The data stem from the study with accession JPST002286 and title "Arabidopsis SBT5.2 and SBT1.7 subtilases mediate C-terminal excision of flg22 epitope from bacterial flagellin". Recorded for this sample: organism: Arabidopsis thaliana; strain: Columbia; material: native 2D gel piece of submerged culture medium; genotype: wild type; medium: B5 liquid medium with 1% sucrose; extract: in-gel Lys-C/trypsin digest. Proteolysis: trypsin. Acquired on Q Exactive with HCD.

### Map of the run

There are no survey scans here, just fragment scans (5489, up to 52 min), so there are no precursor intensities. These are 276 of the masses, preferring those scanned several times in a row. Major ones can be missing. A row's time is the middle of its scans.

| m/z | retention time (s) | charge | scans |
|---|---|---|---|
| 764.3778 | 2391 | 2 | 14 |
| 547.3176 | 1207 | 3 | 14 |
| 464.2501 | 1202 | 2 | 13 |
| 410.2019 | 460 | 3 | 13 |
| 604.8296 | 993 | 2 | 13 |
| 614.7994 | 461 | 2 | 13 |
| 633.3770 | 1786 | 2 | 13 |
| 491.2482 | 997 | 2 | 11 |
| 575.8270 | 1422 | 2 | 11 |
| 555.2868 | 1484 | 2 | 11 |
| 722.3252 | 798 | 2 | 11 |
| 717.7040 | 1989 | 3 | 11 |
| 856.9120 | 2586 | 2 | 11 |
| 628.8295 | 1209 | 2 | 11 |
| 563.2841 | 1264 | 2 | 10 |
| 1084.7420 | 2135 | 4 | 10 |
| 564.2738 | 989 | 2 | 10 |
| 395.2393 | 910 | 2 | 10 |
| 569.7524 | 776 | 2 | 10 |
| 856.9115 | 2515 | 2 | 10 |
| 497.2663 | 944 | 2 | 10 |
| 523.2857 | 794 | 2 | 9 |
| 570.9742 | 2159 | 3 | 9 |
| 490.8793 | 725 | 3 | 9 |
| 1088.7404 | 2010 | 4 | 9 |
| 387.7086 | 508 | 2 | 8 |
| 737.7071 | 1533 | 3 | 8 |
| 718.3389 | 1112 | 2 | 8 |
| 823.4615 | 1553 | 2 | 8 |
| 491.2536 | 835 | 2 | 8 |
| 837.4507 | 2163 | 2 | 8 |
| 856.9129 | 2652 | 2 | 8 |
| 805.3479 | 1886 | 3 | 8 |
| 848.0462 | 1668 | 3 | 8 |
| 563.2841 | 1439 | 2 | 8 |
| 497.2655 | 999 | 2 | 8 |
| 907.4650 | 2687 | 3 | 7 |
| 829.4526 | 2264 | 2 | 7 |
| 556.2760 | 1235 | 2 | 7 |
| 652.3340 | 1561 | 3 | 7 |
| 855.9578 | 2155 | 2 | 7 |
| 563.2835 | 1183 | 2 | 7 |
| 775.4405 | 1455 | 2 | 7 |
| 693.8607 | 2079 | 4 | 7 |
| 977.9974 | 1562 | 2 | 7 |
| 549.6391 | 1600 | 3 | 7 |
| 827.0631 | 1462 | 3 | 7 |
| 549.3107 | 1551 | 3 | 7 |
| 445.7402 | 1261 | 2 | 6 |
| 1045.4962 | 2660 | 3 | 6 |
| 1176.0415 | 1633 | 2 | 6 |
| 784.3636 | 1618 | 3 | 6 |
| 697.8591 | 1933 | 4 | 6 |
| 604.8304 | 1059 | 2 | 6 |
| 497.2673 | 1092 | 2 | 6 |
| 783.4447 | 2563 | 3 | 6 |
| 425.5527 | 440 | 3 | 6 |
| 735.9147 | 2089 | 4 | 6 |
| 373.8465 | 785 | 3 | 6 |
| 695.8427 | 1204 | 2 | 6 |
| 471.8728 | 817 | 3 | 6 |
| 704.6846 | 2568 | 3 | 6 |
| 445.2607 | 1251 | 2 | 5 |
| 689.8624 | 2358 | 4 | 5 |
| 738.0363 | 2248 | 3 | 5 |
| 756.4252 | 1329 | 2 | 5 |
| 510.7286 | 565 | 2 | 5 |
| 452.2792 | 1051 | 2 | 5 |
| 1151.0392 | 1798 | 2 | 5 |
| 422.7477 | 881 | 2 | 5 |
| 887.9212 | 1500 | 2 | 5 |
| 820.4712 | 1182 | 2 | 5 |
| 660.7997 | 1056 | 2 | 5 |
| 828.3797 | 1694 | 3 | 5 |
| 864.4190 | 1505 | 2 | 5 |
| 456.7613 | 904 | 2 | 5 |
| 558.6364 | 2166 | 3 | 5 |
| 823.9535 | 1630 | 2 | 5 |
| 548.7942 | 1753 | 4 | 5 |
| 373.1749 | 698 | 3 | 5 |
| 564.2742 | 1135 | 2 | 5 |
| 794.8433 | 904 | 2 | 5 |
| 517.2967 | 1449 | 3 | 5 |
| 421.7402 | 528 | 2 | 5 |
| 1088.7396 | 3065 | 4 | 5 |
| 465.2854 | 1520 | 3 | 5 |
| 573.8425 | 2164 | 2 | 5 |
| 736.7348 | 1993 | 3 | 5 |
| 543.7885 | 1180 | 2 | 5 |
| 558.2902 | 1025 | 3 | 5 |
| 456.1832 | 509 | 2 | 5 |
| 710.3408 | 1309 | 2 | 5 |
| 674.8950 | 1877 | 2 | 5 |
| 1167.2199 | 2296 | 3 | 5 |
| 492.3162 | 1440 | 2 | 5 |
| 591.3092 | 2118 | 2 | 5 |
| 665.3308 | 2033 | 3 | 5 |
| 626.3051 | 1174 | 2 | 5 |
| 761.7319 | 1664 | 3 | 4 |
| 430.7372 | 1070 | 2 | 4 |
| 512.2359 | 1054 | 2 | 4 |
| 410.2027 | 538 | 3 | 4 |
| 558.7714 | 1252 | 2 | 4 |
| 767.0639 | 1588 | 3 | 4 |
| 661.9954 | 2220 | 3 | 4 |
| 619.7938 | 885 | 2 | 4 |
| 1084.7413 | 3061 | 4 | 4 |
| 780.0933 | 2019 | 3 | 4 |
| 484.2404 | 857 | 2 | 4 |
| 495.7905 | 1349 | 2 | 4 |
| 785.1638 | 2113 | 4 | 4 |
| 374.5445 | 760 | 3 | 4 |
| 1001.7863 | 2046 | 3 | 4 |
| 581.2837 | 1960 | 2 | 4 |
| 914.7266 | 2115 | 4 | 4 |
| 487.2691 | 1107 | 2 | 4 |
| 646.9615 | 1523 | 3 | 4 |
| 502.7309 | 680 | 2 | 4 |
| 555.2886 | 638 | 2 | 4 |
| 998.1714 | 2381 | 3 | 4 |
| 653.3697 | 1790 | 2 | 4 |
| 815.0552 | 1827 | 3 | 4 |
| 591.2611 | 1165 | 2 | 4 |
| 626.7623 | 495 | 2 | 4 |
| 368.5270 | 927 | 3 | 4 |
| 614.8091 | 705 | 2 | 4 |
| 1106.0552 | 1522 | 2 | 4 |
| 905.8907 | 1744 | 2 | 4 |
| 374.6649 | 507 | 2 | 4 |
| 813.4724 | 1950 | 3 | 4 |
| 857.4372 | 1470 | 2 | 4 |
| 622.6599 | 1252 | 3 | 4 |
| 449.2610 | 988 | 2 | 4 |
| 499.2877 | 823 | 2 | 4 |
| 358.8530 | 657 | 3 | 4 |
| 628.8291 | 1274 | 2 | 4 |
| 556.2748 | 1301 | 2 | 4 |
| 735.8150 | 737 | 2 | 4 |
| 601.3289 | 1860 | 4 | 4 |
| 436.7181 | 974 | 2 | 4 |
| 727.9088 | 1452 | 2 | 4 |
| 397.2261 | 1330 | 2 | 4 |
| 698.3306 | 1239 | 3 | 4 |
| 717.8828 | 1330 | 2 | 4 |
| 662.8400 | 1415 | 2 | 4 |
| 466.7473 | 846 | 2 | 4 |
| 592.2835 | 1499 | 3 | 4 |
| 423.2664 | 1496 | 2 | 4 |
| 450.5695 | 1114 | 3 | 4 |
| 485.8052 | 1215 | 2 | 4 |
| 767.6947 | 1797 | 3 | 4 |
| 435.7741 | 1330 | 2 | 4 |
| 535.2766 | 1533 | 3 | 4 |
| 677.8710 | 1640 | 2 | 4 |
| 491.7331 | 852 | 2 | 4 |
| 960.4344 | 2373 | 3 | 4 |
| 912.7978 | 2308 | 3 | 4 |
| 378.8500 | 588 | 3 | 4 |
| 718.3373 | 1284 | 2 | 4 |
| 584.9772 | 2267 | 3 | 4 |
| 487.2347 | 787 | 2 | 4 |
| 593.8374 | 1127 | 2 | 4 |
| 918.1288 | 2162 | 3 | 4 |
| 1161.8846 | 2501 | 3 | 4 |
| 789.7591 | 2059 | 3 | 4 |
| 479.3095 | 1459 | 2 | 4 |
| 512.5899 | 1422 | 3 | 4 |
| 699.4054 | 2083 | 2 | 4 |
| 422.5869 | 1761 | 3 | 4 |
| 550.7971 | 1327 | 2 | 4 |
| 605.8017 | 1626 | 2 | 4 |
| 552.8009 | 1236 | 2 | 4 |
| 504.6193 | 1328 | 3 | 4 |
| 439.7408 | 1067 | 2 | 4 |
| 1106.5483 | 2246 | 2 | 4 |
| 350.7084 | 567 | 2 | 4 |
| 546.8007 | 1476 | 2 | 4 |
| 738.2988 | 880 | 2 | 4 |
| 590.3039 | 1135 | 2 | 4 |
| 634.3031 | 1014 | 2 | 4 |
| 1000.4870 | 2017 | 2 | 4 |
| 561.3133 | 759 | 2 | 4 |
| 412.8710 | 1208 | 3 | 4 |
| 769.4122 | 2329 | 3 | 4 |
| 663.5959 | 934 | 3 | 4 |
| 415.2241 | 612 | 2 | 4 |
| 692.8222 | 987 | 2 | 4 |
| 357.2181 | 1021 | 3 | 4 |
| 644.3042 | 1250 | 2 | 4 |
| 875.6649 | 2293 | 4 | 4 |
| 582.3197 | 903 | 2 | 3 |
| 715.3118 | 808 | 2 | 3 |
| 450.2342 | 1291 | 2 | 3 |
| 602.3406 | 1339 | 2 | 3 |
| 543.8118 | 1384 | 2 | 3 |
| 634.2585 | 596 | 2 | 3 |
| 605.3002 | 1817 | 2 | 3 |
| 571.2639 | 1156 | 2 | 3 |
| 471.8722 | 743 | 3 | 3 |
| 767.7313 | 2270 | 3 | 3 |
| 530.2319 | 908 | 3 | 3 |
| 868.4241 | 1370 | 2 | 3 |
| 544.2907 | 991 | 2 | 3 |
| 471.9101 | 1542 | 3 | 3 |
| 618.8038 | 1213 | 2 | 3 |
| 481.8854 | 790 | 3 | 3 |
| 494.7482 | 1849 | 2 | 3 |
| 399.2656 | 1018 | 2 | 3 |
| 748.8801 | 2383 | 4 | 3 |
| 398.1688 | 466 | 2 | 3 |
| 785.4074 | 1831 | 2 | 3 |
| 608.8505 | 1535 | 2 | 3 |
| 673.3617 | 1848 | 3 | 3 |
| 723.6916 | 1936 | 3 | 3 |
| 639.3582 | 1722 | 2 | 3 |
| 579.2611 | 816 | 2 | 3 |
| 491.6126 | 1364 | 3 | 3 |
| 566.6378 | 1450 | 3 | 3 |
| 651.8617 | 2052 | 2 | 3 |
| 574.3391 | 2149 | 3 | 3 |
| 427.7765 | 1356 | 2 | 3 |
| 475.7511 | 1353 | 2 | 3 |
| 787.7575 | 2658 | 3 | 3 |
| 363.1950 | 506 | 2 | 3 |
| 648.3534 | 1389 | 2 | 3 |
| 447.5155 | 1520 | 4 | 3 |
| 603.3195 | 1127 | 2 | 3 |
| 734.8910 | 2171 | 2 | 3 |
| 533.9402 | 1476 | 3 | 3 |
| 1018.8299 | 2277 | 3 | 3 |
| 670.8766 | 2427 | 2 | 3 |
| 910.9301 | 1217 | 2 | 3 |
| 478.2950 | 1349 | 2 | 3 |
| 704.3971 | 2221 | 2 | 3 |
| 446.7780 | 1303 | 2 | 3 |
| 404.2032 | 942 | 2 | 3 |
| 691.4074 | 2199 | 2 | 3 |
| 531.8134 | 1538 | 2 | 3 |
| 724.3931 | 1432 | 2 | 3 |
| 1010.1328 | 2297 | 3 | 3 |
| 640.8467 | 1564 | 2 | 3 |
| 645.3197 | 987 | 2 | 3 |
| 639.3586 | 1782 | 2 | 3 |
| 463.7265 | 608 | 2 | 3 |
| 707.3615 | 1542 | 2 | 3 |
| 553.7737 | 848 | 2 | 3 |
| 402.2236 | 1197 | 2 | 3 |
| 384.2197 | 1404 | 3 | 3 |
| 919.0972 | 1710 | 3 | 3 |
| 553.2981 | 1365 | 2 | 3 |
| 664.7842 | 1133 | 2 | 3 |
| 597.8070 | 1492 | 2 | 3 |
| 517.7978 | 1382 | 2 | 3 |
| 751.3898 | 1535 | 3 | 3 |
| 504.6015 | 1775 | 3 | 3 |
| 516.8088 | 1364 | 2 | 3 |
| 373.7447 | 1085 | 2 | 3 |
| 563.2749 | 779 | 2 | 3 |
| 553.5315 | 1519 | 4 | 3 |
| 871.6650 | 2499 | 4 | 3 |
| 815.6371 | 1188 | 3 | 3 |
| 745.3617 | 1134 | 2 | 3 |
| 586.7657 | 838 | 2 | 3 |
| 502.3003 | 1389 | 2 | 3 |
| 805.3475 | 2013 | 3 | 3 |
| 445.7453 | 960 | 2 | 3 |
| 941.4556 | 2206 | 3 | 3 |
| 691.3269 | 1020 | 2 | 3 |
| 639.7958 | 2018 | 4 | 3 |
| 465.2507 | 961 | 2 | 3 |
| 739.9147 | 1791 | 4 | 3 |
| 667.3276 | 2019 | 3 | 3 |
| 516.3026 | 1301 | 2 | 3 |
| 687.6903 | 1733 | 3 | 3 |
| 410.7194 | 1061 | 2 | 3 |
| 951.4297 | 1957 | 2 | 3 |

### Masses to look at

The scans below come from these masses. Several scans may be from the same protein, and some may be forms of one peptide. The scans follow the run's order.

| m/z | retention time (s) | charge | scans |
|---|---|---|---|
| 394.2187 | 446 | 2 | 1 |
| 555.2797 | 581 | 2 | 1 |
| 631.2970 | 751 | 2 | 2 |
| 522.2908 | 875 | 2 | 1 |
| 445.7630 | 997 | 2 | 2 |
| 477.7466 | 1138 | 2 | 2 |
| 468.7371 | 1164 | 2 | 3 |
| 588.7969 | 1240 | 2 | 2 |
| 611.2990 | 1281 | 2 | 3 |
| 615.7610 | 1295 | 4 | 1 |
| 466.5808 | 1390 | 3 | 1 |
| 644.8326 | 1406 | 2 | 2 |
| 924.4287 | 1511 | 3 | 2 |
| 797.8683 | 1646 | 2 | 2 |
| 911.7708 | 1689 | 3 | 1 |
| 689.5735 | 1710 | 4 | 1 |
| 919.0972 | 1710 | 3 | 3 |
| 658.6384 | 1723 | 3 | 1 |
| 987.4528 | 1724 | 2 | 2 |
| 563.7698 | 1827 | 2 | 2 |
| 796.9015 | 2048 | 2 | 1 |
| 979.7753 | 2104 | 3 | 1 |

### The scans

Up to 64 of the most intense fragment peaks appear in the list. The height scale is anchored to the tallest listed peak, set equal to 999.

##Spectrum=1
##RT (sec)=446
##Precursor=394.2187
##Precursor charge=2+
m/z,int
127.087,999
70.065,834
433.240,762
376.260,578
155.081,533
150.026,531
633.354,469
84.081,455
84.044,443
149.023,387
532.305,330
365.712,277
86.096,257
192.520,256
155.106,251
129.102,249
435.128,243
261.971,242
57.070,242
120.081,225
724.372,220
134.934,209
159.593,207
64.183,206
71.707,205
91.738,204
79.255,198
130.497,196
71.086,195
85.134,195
Leading candidate: GPTVANTK [0.99]
Marked peaks:
70.07: imm. P
84.08: imm. K-NH3
127.09: a(2)
129.10: y(1)-H2O
155.08: b(2)
365.71: y(7)++
433.24: y(4)
532.31: y(5)
633.35: y(6)

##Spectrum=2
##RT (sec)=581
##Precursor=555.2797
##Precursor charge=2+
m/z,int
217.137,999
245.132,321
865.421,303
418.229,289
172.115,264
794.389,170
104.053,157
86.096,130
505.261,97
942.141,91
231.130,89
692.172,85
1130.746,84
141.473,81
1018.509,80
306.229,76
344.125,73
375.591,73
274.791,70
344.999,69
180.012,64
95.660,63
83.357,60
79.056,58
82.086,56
Leading candidate: MIASTTSPSSK [0.90]
Marked peaks:
86.10: imm. L/I
104.05: imm. M
217.14: a(2)
245.13: b(2)
418.23: y(4)
505.26: y(5)
794.39: y(8)
865.42: y(9)

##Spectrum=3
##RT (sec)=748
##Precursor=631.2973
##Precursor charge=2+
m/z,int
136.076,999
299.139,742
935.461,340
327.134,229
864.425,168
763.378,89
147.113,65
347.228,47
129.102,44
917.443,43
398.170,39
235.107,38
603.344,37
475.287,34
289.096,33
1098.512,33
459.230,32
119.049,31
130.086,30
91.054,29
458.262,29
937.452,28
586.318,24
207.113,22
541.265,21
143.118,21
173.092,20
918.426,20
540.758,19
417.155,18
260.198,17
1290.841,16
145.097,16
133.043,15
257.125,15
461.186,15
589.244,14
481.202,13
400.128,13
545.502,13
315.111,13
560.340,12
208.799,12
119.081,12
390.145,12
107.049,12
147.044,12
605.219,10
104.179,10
Leading candidate: YYATC(cam)QQSIK [0.99]
Marked peaks:
129.10: y(1)-H2O
130.09: y(1)-NH3
133.04: imm. C(cam)
136.08: imm. Y
145.10: AT-CO internal
147.11: y(1)
173.09: AT internal
207.11: YA-CO internal
235.11: YA internal
257.13: QQ internal
260.20: y(2)
289.10: C(cam)Q internal
299.14: a(2)
327.13: b(2)
347.23: y(3)
390.15: TC(cam)Q internal
398.17: b(3)
417.16: C(cam)QQ internal
458.26: y(4)-NH3
459.23: y(8)-H2O++
475.29: y(4)
540.76: y(9)-H2O++
586.32: y(5)-NH3
603.34: y(5)
763.38: y(6)
864.43: y(7)
917.44: y(8)-H2O
918.43: y(8)-NH3
935.46: y(8)

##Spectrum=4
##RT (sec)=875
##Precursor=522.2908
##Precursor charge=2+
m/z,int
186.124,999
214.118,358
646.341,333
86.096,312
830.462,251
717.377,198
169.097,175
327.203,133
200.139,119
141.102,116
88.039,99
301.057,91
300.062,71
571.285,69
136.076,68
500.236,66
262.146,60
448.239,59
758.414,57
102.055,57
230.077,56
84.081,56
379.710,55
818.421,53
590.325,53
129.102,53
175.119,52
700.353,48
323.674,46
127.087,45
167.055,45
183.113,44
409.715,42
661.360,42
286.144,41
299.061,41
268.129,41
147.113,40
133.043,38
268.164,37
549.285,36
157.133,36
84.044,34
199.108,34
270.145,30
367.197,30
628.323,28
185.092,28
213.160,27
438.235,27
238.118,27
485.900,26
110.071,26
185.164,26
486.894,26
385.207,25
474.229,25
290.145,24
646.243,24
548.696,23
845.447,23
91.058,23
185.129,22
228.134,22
Leading candidate: NVLAPTSVDK [0.99]
Marked peaks:
84.08: imm. K-NH3
86.10: imm. L/I
88.04: imm. D
129.10: y(1)-H2O
141.10: AP-CO internal
147.11: y(1)
157.13: LA-CO internal
169.10: AP internal
185.13: LA internal
185.16: VL-CO internal
186.12: a(2)
199.11: PT internal
213.16: VL internal
214.12: b(2)
270.15: APT internal
323.67: y(6)++
327.20: b(3)
448.24: y(4)
500.24: PTSVD internal
549.29: y(5)
646.34: y(6)
700.35: y(7)-NH3
717.38: y(7)
830.46: y(8)
Probably co-isolated: LSSPATLNSR [z=2] - y(1) 175.12, b(4) 385.21, y(5) 590.33, y(6) 661.36, y(7) 758.41, y(8) 845.45

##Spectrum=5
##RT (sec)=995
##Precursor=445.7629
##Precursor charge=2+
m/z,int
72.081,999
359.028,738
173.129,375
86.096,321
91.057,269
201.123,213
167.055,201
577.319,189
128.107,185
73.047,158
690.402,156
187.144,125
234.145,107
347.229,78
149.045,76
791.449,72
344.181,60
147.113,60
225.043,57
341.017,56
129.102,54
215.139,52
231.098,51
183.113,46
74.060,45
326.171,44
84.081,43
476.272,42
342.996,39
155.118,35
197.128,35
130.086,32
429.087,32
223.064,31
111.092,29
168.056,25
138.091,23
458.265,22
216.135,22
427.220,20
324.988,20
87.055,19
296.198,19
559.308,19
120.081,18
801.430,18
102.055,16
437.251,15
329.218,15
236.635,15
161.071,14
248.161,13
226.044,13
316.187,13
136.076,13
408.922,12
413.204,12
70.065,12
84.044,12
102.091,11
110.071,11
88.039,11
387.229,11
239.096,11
Leading candidate: VTITELSK [0.99]
Marked peaks:
72.08: imm. V
74.06: imm. T
84.04: imm. E-H2O
84.08: imm. K-NH3
86.10: imm. L/I
102.06: imm. E
129.10: y(1)-H2O
130.09: y(1)-NH3
147.11: y(1)
173.13: a(2)
183.11: b(2)-H2O
187.14: TI-CO internal
197.13: TI-H2O internal
201.12: b(2)
215.14: TI internal
216.14: y(2)-H2O
231.10: TE internal
234.15: y(2)
296.20: b(3)-H2O
316.19: TIT internal
326.17: ITE-H2O internal
329.22: y(3)-H2O
344.18: ITE internal
347.23: y(3)
437.25: precursor-NH3++
458.27: y(4)-H2O
476.27: y(4)
559.31: y(5)-H2O
577.32: y(5)
690.40: y(6)
791.45: y(7)

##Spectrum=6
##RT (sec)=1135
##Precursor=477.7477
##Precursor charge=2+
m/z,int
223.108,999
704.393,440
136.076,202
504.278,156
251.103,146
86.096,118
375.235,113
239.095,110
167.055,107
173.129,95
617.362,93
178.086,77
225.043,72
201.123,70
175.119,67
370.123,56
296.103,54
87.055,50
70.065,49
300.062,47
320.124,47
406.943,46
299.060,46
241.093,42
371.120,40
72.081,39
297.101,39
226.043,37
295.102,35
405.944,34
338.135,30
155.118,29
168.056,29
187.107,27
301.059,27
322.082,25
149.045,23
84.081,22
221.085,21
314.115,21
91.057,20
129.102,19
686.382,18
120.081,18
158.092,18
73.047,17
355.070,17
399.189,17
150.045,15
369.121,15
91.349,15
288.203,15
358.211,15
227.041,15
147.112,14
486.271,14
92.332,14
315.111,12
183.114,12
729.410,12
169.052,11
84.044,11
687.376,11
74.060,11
Leading candidate: SYSLESIR [0.99]
Marked peaks:
84.04: imm. E-H2O
86.10: imm. L/I
136.08: imm. Y
158.09: y(1)-NH3
173.13: SL-CO internal
175.12: y(1)
183.11: SL-H2O internal
201.12: SL internal
223.11: a(2)
251.10: b(2)
288.20: y(2)
320.12: b(3)-H2O
338.14: b(3)
358.21: y(3)-NH3
375.24: y(3)
486.27: y(4)-H2O
504.28: y(4)
617.36: y(5)
686.38: y(6)-H2O
704.39: y(6)

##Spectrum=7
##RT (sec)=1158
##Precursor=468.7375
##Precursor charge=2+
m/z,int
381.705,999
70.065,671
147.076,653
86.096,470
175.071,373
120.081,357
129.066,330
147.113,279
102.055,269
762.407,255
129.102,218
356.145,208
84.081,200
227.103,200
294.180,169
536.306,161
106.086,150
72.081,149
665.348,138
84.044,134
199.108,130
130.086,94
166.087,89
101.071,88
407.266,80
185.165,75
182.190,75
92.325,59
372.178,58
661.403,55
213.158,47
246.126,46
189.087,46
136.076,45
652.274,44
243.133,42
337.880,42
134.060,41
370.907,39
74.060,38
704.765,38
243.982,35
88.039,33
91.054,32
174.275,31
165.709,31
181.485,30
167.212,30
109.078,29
Leading candidate: SSPEELFK [0.99]
Marked peaks:
70.07: imm. P
84.04: imm. E-H2O
84.08: imm. K-NH3
86.10: imm. L/I
102.06: imm. E
120.08: imm. F
129.10: y(1)-H2O
130.09: y(1)-NH3
147.08: a(2)
147.11: y(1)
175.07: b(2)
199.11: PE-CO internal
227.10: PE internal
243.13: EL internal
294.18: y(2)
356.15: PEE internal
372.18: EEL internal
381.71: y(6)++
407.27: y(3)
536.31: y(4)
665.35: y(5)
762.41: y(6)

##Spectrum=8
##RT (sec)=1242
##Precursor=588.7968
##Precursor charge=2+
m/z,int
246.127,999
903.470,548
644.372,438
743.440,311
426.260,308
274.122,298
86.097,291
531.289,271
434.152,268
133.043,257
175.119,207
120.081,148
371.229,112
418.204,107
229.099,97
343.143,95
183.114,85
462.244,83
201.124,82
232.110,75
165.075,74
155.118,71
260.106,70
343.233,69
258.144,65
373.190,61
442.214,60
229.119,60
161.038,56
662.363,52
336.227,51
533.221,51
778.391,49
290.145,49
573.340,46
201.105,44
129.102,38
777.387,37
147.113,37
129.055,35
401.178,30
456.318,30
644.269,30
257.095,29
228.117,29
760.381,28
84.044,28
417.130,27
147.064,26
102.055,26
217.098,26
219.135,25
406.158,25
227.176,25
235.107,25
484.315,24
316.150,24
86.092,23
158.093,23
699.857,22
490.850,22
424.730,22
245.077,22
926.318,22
Leading candidate: C(cam)LC(cam)VIIQDR [0.99]
Marked peaks:
84.04: imm. Q-NH3
86.10: imm. L/I
133.04: a(1)
158.09: y(1)-NH3
175.12: y(1)
227.18: II internal
232.11: C(cam)V-CO internal
246.13: a(2)
260.11: C(cam)V internal
274.12: b(2)
290.15: y(2)
373.19: LC(cam)V internal
401.18: y(3)-NH3
406.16: a(3)
418.20: y(3)
434.15: b(3)
531.29: y(4)
533.22: b(4)
644.37: y(5)
743.44: y(6)
903.47: y(7)

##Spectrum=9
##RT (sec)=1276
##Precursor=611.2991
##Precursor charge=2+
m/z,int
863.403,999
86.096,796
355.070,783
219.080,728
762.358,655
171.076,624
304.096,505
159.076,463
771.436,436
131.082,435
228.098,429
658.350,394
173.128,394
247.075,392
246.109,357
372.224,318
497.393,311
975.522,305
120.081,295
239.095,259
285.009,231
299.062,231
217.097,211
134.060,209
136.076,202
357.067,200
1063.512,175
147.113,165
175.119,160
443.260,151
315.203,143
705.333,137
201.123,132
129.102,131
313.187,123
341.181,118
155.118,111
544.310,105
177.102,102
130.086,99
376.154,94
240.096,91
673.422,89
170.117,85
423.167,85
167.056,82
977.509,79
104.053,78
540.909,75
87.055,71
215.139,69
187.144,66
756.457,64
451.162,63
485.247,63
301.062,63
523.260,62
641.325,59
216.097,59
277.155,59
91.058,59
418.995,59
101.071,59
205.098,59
Leading candidate: DMGFINTAGPAK [0.99]
Marked peaks:
86.10: imm. L/I
87.06: imm. N
104.05: imm. M
120.08: imm. F
129.10: y(1)-H2O
130.09: y(1)-NH3
147.11: y(1)
201.12: y(2)-NH3
219.08: a(2)
247.08: b(2)
304.10: b(3)
315.20: y(3)
372.22: y(4)
423.17: a(4)
443.26: y(5)
451.16: b(4)
544.31: y(6)
641.33: y(7)-NH3
658.35: y(7)
771.44: y(8)
975.52: y(10)
Probably co-isolated: SASITGGYFYR [z=2] - b(2) 159.08, y(1) 175.12, b(3) 246.11, y(3) 485.25, y(5) 705.33, y(6) 762.36, y(7) 863.40

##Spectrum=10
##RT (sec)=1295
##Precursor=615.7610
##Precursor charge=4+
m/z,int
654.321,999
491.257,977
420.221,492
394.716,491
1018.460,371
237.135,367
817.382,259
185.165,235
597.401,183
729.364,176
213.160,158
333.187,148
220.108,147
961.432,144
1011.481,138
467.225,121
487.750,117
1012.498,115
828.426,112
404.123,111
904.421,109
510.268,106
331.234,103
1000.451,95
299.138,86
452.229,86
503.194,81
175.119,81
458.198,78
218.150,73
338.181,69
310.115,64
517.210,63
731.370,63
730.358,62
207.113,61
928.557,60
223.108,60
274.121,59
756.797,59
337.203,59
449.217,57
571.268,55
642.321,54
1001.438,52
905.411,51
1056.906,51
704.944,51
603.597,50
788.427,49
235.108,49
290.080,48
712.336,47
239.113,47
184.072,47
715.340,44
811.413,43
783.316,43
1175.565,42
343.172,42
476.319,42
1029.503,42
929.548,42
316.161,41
Leading candidate: no reliable match

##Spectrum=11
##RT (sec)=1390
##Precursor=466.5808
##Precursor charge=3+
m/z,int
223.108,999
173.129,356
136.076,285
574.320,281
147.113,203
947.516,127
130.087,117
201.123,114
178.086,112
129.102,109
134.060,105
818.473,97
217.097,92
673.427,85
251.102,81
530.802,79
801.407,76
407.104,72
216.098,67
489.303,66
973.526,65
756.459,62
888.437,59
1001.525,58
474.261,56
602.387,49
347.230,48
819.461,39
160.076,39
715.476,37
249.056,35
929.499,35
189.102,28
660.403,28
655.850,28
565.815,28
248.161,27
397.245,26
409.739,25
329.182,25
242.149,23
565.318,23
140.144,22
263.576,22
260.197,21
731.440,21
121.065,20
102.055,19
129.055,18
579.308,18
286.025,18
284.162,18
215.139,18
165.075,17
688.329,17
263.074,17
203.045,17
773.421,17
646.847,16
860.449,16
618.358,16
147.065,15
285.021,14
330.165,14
Compared with scan 6, this peptide measures about 443.24 Da heavier. Shared peaks include that scan's b(2). Shifted by that mass: that scan's y(1) to 618.36 (y(5) here), y(2) to 731.44 (y(6) here), y(3) to 818.47 (y(7) here), y(4) to 947.52 (y(8) here).
Leading candidate: SYSLESIRDSIK [0.99]
Marked peaks:
102.06: imm. E
129.10: y(1)-H2O
130.09: y(1)-NH3
136.08: imm. Y
147.11: y(1)
173.13: SL-CO internal
201.12: SL internal
223.11: a(2)
251.10: b(2)
260.20: y(2)
330.17: SLE internal
347.23: y(3)
409.74: y(7)++
474.26: y(8)++
530.80: y(9)++
565.32: y(10)-H2O++
565.82: y(10)-H2O++ isotope
574.32: y(10)++
618.36: y(5)
646.85: y(11)-H2O++
655.85: y(11)++
731.44: y(6)
818.47: y(7)
929.50: y(8)-H2O
947.52: y(8)
Probably co-isolated: TNLLGALTK [z=2] - b(2) 216.10, y(2) 248.16, b(3) 329.18, y(5) 489.30, y(6) 602.39, y(7) 715.48

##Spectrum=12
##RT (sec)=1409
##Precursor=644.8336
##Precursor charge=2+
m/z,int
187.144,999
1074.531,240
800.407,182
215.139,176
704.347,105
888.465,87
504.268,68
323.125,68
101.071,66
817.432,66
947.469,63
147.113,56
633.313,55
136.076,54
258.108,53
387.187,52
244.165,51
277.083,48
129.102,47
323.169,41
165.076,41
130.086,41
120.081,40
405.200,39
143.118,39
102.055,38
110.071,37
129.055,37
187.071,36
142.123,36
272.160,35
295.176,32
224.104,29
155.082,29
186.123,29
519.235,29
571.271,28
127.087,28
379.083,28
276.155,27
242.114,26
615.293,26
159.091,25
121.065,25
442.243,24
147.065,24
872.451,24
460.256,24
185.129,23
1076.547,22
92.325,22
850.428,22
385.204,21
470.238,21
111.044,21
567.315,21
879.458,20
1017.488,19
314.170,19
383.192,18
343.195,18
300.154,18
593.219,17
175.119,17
Leading candidate: TIGEALAEVEEK [0.99]
Marked peaks:
102.06: imm. E
129.10: y(1)-H2O
130.09: y(1)-NH3
147.11: y(1)
185.13: AL internal
187.07: GE internal
187.14: a(2)
215.14: b(2)
244.17: a(3)
258.11: GEA internal
272.16: b(3)
276.16: y(2)
300.15: IGE internal
314.17: EAL internal
383.19: b(4)-H2O
387.19: y(3)-H2O
405.20: y(3)
504.27: y(4)
567.32: b(6)-H2O
615.29: y(5)-H2O
633.31: y(5)
704.35: y(6)
800.41: y(7)-NH3
817.43: y(7)
888.47: y(8)
1074.53: y(10)

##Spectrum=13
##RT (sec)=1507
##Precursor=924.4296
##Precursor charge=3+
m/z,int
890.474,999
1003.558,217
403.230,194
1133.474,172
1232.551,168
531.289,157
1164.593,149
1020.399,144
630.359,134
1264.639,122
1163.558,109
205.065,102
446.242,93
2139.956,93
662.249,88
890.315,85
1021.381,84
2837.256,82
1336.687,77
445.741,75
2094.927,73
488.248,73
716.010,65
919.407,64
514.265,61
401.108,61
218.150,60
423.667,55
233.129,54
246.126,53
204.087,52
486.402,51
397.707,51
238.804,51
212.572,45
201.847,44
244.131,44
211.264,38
Leading candidate: DKEEC(cam)TEQLVGM(ox)ATC(cam)LPYVQGQAK [0.99]
Marked peaks:
205.07: GM(ox) internal
218.15: y(2)
244.13: b(2)
403.23: y(4)
445.74: y(8)++
488.25: PYVQ internal
514.27: y(5)-NH3
531.29: y(5)
630.36: y(6)
662.25: b(5)
890.47: y(8)
1003.56: y(9)
1020.40: b(8)
1133.47: b(9)
1232.55: b(10)
1264.64: y(11)

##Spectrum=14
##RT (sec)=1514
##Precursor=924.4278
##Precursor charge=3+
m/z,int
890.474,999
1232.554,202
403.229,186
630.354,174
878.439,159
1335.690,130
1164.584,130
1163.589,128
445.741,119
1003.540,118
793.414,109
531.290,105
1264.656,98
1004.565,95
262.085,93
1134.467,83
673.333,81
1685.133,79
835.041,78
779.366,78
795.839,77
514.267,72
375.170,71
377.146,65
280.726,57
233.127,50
Same precursor as scan 13 and at about the same time. Shared peaks include scan 13's b(10), y(4), y(5), y(6), y(8), y(8)++, y(9) and y(11).
Leading candidate: DKEEC(cam)TEQLVGM(ox)ATC(cam)LPYVQGQAK [0.90]
Marked peaks:
262.09: C(cam)T internal
375.17: TC(cam)L internal
403.23: y(4)
445.74: y(8)++
514.27: y(5)-NH3
531.29: y(5)
630.35: y(6)
673.33: PYVQGQ internal
793.41: y(7)
795.84: b(14)-H2O++
890.47: y(8)
1003.54: y(9)
1163.59: y(10)
1164.58: y(10) isotope
1232.55: b(10)
1264.66: y(11)
1335.69: y(12)

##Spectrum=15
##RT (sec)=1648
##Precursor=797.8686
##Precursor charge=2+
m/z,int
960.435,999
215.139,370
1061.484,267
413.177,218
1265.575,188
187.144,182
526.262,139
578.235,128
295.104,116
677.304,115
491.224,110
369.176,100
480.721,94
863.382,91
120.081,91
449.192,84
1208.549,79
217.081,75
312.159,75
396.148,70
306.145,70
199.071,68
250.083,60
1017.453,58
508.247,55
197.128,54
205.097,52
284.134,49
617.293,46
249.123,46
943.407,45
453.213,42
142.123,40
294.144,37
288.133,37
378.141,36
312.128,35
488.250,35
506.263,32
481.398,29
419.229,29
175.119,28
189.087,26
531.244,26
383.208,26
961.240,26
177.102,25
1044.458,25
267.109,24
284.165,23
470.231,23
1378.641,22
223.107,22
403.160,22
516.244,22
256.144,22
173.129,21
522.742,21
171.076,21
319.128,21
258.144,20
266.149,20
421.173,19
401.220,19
Leading candidate: ESIGFTPWVEC(cam)NR [0.99]
Marked peaks:
120.08: imm. F
175.12: y(1)
177.10: GF-CO internal
189.09: a(2)
199.07: b(2)-H2O
205.10: GF internal
217.08: b(2)
249.12: FT internal
258.14: SIG internal
288.13: GFT-H2O internal
306.15: GFT internal
369.18: b(4)-H2O
383.21: PWV internal
419.23: IGFT internal
449.19: y(3)
480.72: y(7)++
516.24: b(5)-H2O
531.24: y(8)++
578.24: y(4)
617.29: b(6)-H2O
677.30: y(5)
863.38: y(6)
943.41: y(7)-NH3
960.44: y(7)
1044.46: y(8)-NH3
1061.48: y(8)
1208.55: y(9)
1265.58: y(10)

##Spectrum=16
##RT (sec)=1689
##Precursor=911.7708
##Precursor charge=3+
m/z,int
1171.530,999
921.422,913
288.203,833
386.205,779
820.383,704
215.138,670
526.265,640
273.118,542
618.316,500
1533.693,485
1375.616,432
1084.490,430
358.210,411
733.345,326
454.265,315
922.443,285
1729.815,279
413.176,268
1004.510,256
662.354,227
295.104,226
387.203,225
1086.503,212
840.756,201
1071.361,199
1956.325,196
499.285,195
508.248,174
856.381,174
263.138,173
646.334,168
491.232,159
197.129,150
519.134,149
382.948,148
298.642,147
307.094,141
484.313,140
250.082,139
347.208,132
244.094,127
Leading candidate: ASNLIYVDQPVGTGFSYTSDQSDLR [0.99]
Marked peaks:
197.13: PV internal
244.09: DQ internal
263.14: YV internal
273.12: b(3)
288.20: y(2)
358.21: a(4)
386.21: b(4)
499.29: b(5)
618.32: y(5)
662.35: b(6)
733.35: y(6)
820.38: y(7)
921.42: y(8)
1004.51: b(9)
1084.49: y(9)
1171.53: y(10)
1375.62: y(12)
1533.69: y(14)
1729.82: y(16)

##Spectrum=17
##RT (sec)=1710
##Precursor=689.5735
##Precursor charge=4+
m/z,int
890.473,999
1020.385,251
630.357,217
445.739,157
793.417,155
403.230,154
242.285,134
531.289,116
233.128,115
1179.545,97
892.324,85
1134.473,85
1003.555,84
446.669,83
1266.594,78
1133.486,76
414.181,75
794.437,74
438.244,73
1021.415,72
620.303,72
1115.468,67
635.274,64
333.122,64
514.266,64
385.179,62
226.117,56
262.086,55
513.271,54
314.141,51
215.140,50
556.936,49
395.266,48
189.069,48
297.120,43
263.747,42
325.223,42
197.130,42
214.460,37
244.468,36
Against scan 14, this peptide measures about 16.00 Da lighter. Recurring here: scan 14's y(4), y(5), y(6), y(7), y(8), y(8)++ and y(9).
Leading candidate: DKEEC(cam)TEQLVGMATC(cam)LPYVQGQAK [0.90]
Marked peaks:
189.07: GM internal
226.12: b(2)-H2O
262.09: C(cam)T internal
333.12: ATC(cam) internal
385.18: QGQA internal
403.23: y(4)
445.74: y(8)++
446.67: b(7)++
514.27: y(5)-NH3
531.29: y(5)
630.36: y(6)
793.42: y(7)
890.47: y(8)
892.32: b(7)
1003.56: y(9)
1020.39: b(8)
1115.47: b(9)-H2O
1133.49: b(9)

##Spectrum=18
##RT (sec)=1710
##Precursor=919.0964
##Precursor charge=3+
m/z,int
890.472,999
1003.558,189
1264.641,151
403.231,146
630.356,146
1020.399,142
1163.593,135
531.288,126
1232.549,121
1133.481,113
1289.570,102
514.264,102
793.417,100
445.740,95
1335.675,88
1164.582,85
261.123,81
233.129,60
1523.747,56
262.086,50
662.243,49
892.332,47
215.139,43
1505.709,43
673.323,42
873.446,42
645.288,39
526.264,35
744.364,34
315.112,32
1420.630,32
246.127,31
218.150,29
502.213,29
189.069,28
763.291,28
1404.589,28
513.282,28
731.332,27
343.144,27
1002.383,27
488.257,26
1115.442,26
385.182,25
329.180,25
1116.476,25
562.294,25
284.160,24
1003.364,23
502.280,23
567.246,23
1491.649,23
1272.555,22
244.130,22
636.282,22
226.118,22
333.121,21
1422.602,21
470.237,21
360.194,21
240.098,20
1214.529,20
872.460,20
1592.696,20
The same neutral mass as scan 17, in a different charge state and at about the same time. Recurring here: that scan's b(9), y(4), y(5), y(6), y(7), y(8), y(8)++ and y(9).
Leading candidate: DKEEC(cam)TEQLVGMATC(cam)LPYVQGQAK [0.99]
Marked peaks:
189.07: GM internal
218.15: y(2)
226.12: b(2)-H2O
233.13: PY-CO internal
244.13: b(2)
261.12: PY internal
262.09: C(cam)T internal
315.11: ATC(cam)-H2O internal
329.18: y(3)-NH3
333.12: ATC(cam) internal
360.19: PYV internal
385.18: QGQA internal
403.23: y(4)
445.74: y(8)++
502.21: b(4)
502.28: y(9)++
514.26: y(5)-NH3
531.29: y(5)
567.25: b(9)++
630.36: y(6)
636.28: b(11)-H2O++
645.29: b(11)++
662.24: b(5)
763.29: b(6)
793.42: y(7)
873.45: y(8)-NH3
890.47: y(8)
892.33: b(7)
1002.38: b(8)-H2O
1003.36: b(8)-NH3
1003.56: y(9)
1020.40: b(8)
1133.48: b(9)
1163.59: y(10)
1214.53: b(10)-H2O
1232.55: b(10)
1264.64: y(11)
1272.56: b(11)-NH3
1289.57: b(11)
1335.68: y(12)
1420.63: b(12)
1491.65: b(13)
1505.71: y(14)-H2O
1523.75: y(14)
1592.70: b(14)

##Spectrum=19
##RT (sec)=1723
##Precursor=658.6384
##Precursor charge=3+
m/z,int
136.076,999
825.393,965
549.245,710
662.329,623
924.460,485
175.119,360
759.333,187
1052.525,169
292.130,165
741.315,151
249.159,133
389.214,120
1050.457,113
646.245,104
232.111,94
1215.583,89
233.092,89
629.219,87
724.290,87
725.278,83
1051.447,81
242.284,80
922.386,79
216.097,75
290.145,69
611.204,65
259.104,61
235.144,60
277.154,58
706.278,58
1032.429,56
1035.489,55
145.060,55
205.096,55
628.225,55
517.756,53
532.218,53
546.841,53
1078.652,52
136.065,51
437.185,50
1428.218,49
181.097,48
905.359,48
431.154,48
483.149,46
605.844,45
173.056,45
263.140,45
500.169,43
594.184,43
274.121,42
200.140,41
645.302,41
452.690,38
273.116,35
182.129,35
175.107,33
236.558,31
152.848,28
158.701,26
Leading candidate: DGSGNSQLYQVYLC(cam)VDR [0.99]
Marked peaks:
136.08: imm. Y
145.06: a(2)
173.06: b(2)
175.12: y(1)
216.10: SQ internal
235.14: VY-CO internal
249.16: LY-CO internal
259.10: SGN internal
263.14: VY internal
273.12: y(2)-NH3
274.12: LC(cam) internal
277.15: LY internal
290.15: y(2)
292.13: YQ internal
389.21: y(3)
431.15: b(5)
437.19: YLC(cam) internal
500.17: b(6)-H2O
517.76: y(8)-H2O++
532.22: y(4)-NH3
549.25: y(4)
628.23: b(7)-H2O
629.22: b(7)-NH3
645.30: y(5)-NH3
646.25: b(7)
662.33: y(5)
741.32: b(8)-H2O
759.33: b(8)
825.39: y(6)
905.36: b(9)-NH3
922.39: b(9)
924.46: y(7)
1032.43: b(10)-H2O
1035.49: y(8)-NH3
1050.46: b(10)
1052.53: y(8)
1215.58: y(9)

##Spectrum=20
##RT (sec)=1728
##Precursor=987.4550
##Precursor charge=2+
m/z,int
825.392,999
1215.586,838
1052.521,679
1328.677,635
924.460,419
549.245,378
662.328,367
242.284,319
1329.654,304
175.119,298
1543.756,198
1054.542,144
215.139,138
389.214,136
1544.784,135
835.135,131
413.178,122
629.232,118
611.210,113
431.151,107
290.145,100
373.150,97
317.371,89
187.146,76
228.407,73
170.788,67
The same neutral mass as scan 19, in a different charge state and at about the same time. Recurring here: scan 19's y(2), y(3), y(4), y(5), y(6), y(7), y(8) and y(9).
Leading candidate: DGSGNSQLYQVYLC(cam)VDR [0.99]
Marked peaks:
175.12: y(1)
290.15: y(2)
389.21: y(3)
431.15: b(5)
549.25: y(4)
662.33: y(5)
825.39: y(6)
924.46: y(7)
1052.52: y(8)
1215.59: y(9)
1328.68: y(10)
1543.76: y(12)

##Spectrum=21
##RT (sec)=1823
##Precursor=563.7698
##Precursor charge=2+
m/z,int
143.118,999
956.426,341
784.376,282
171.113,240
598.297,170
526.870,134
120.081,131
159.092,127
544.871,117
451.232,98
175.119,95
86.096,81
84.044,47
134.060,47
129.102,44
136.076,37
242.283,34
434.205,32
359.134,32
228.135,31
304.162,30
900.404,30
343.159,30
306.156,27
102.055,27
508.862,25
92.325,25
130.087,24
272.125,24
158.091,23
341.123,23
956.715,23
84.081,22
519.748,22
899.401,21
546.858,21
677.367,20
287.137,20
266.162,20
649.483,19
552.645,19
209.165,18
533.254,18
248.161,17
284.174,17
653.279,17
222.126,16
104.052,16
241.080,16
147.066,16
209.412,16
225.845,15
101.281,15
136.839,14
Leading candidate: AVGDWFFER [0.99]
Marked peaks:
84.04: imm. E-H2O
102.06: imm. E
120.08: imm. F
143.12: a(2)
158.09: y(1)-NH3
159.09: imm. W
171.11: b(2)
175.12: y(1)
228.14: b(3)
272.13: VGD internal
287.14: y(2)-NH3
304.16: y(2)
343.16: b(4)
359.13: GDW internal
434.21: y(3)-NH3
451.23: y(3)
598.30: y(4)
784.38: y(5)
899.40: y(6)
956.43: y(7)

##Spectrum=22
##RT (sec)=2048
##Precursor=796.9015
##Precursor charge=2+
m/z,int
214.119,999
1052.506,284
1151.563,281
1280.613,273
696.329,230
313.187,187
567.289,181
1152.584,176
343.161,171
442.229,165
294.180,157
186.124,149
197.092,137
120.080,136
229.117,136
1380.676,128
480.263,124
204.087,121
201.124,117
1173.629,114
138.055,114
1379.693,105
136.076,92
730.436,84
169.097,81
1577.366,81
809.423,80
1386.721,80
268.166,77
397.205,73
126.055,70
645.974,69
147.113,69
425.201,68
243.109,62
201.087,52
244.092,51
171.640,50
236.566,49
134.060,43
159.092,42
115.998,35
Leading candidate: VNVEVDQIESWFK [0.99]
Marked peaks:
120.08: imm. F
147.11: y(1)
159.09: imm. W
186.12: a(2)
197.09: b(2)-NH3
201.12: VE-CO internal
214.12: b(2)
229.12: VE internal
244.09: DQ internal
294.18: y(2)
313.19: b(3)
343.16: NVE internal
425.20: b(4)-NH3
442.23: b(4)
480.26: y(3)
567.29: y(4)
696.33: y(5)
809.42: y(6)
1052.51: y(8)
1151.56: y(9)
1280.61: y(10)
1379.69: y(11)

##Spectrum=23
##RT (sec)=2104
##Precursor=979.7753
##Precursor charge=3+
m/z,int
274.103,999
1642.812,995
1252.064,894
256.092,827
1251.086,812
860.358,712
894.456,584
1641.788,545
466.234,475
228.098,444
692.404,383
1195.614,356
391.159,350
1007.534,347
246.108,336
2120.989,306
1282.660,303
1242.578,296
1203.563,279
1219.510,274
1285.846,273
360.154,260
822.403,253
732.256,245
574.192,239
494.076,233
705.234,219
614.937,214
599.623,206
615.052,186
Leading candidate: DGTYPSNC(cam)DASKPFDSSTISDLLTSMK [0.90]
Marked peaks:
246.11: a(3)
256.09: b(3)-H2O
274.10: b(3)
360.15: PFD internal
466.23: y(4)
574.19: PSNC(cam)D internal
692.40: y(6)
894.46: y(8)
1007.53: y(9)
1195.61: y(11)
1242.58: y(23)-NH3++
1251.09: y(23)++
1282.66: y(12)
1641.79: y(15)

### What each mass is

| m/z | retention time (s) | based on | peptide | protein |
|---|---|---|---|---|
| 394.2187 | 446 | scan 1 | GPTVANTK | PAE11 |
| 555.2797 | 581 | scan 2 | MIASTTSPSSK | CRK14 |
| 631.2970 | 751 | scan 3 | YYATC(cam)QQSIK | SCPL48 |
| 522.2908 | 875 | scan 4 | NVLAPTSVDK | PAE11 |
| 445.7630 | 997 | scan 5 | VTITELSK | PME46 |
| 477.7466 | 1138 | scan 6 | SYSLESIR | RNS1 |
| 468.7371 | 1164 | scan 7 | SSPEELFK | PME46 |
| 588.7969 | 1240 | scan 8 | C(cam)LC(cam)VIIQDR | LTPG14 |
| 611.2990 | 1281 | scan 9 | DMGFINTAGPAK | PME46 |
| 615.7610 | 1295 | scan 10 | unknown | - |
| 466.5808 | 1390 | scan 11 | SYSLESIRDSIK | RNS1 |
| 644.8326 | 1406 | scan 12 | TIGEALAEVEEK | PME46 |
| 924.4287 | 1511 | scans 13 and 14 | DKEEC(cam)TEQLVGM(ox)ATC(cam)LPYVQGQAK | LTPG14 |
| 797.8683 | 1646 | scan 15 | ESIGFTPWVEC(cam)NR | RNS1 |
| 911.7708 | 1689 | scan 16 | ASNLIYVDQPVGTGFSYTSDQSDLR | SCPL48 |
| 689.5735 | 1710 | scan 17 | DKEEC(cam)TEQLVGMATC(cam)LPYVQGQAK | LTPG14 |
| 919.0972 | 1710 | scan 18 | DKEEC(cam)TEQLVGMATC(cam)LPYVQGQAK | LTPG14 |
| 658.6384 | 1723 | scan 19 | DGSGNSQLYQVYLC(cam)VDR | RNS1 |
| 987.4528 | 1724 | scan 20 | DGSGNSQLYQVYLC(cam)VDR | RNS1 |
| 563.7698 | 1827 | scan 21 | AVGDWFFER | PAE11 |
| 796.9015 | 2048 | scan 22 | VNVEVDQIESWFK | PDIL1-2 |
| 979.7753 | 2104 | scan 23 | DGTYPSNC(cam)DASKPFDSSTISDLLTSMK | RNS1 |

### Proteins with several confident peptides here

- Scans 1, 4 and 21: 3 peptides of Pectin acetylesterase 11 (PAE11, Q9FH82, Arabidopsis thaliana). These scans cover residues 273-282, 348-355 and 359-367 of its 391 residues.
- Scans 3 and 16: 2 peptides of Serine carboxypeptidase-like 48 (SCPL48, Q56WF8, Arabidopsis thaliana). These scans cover residues 172-196 and 298-307 of its 510 residues.
- Scans 5, 7, 9 and 12: 4 peptides of Probable pectinesterase/pectinesterase inhibitor 46 (PME46, Q9FF78, Arabidopsis thaliana). These scans cover residues 94-101, 106-113, 270-281 and 349-360 of its 564 residues.
- Scans 6, 11, 15, 19, 20 and 23: 5 peptides of Ribonuclease 1 (RNS1, P42813, Arabidopsis thaliana). These scans cover residues 73-99 and 164-205 of its 230 residues.
- Scans 8, 13, 14, 17 and 18: 2 peptides of Non-specific lipid transfer protein GPI-anchored 14 (LTPG14, O64865, Arabidopsis thaliana). These scans cover residues 31-54 and 74-82 of its 204 residues.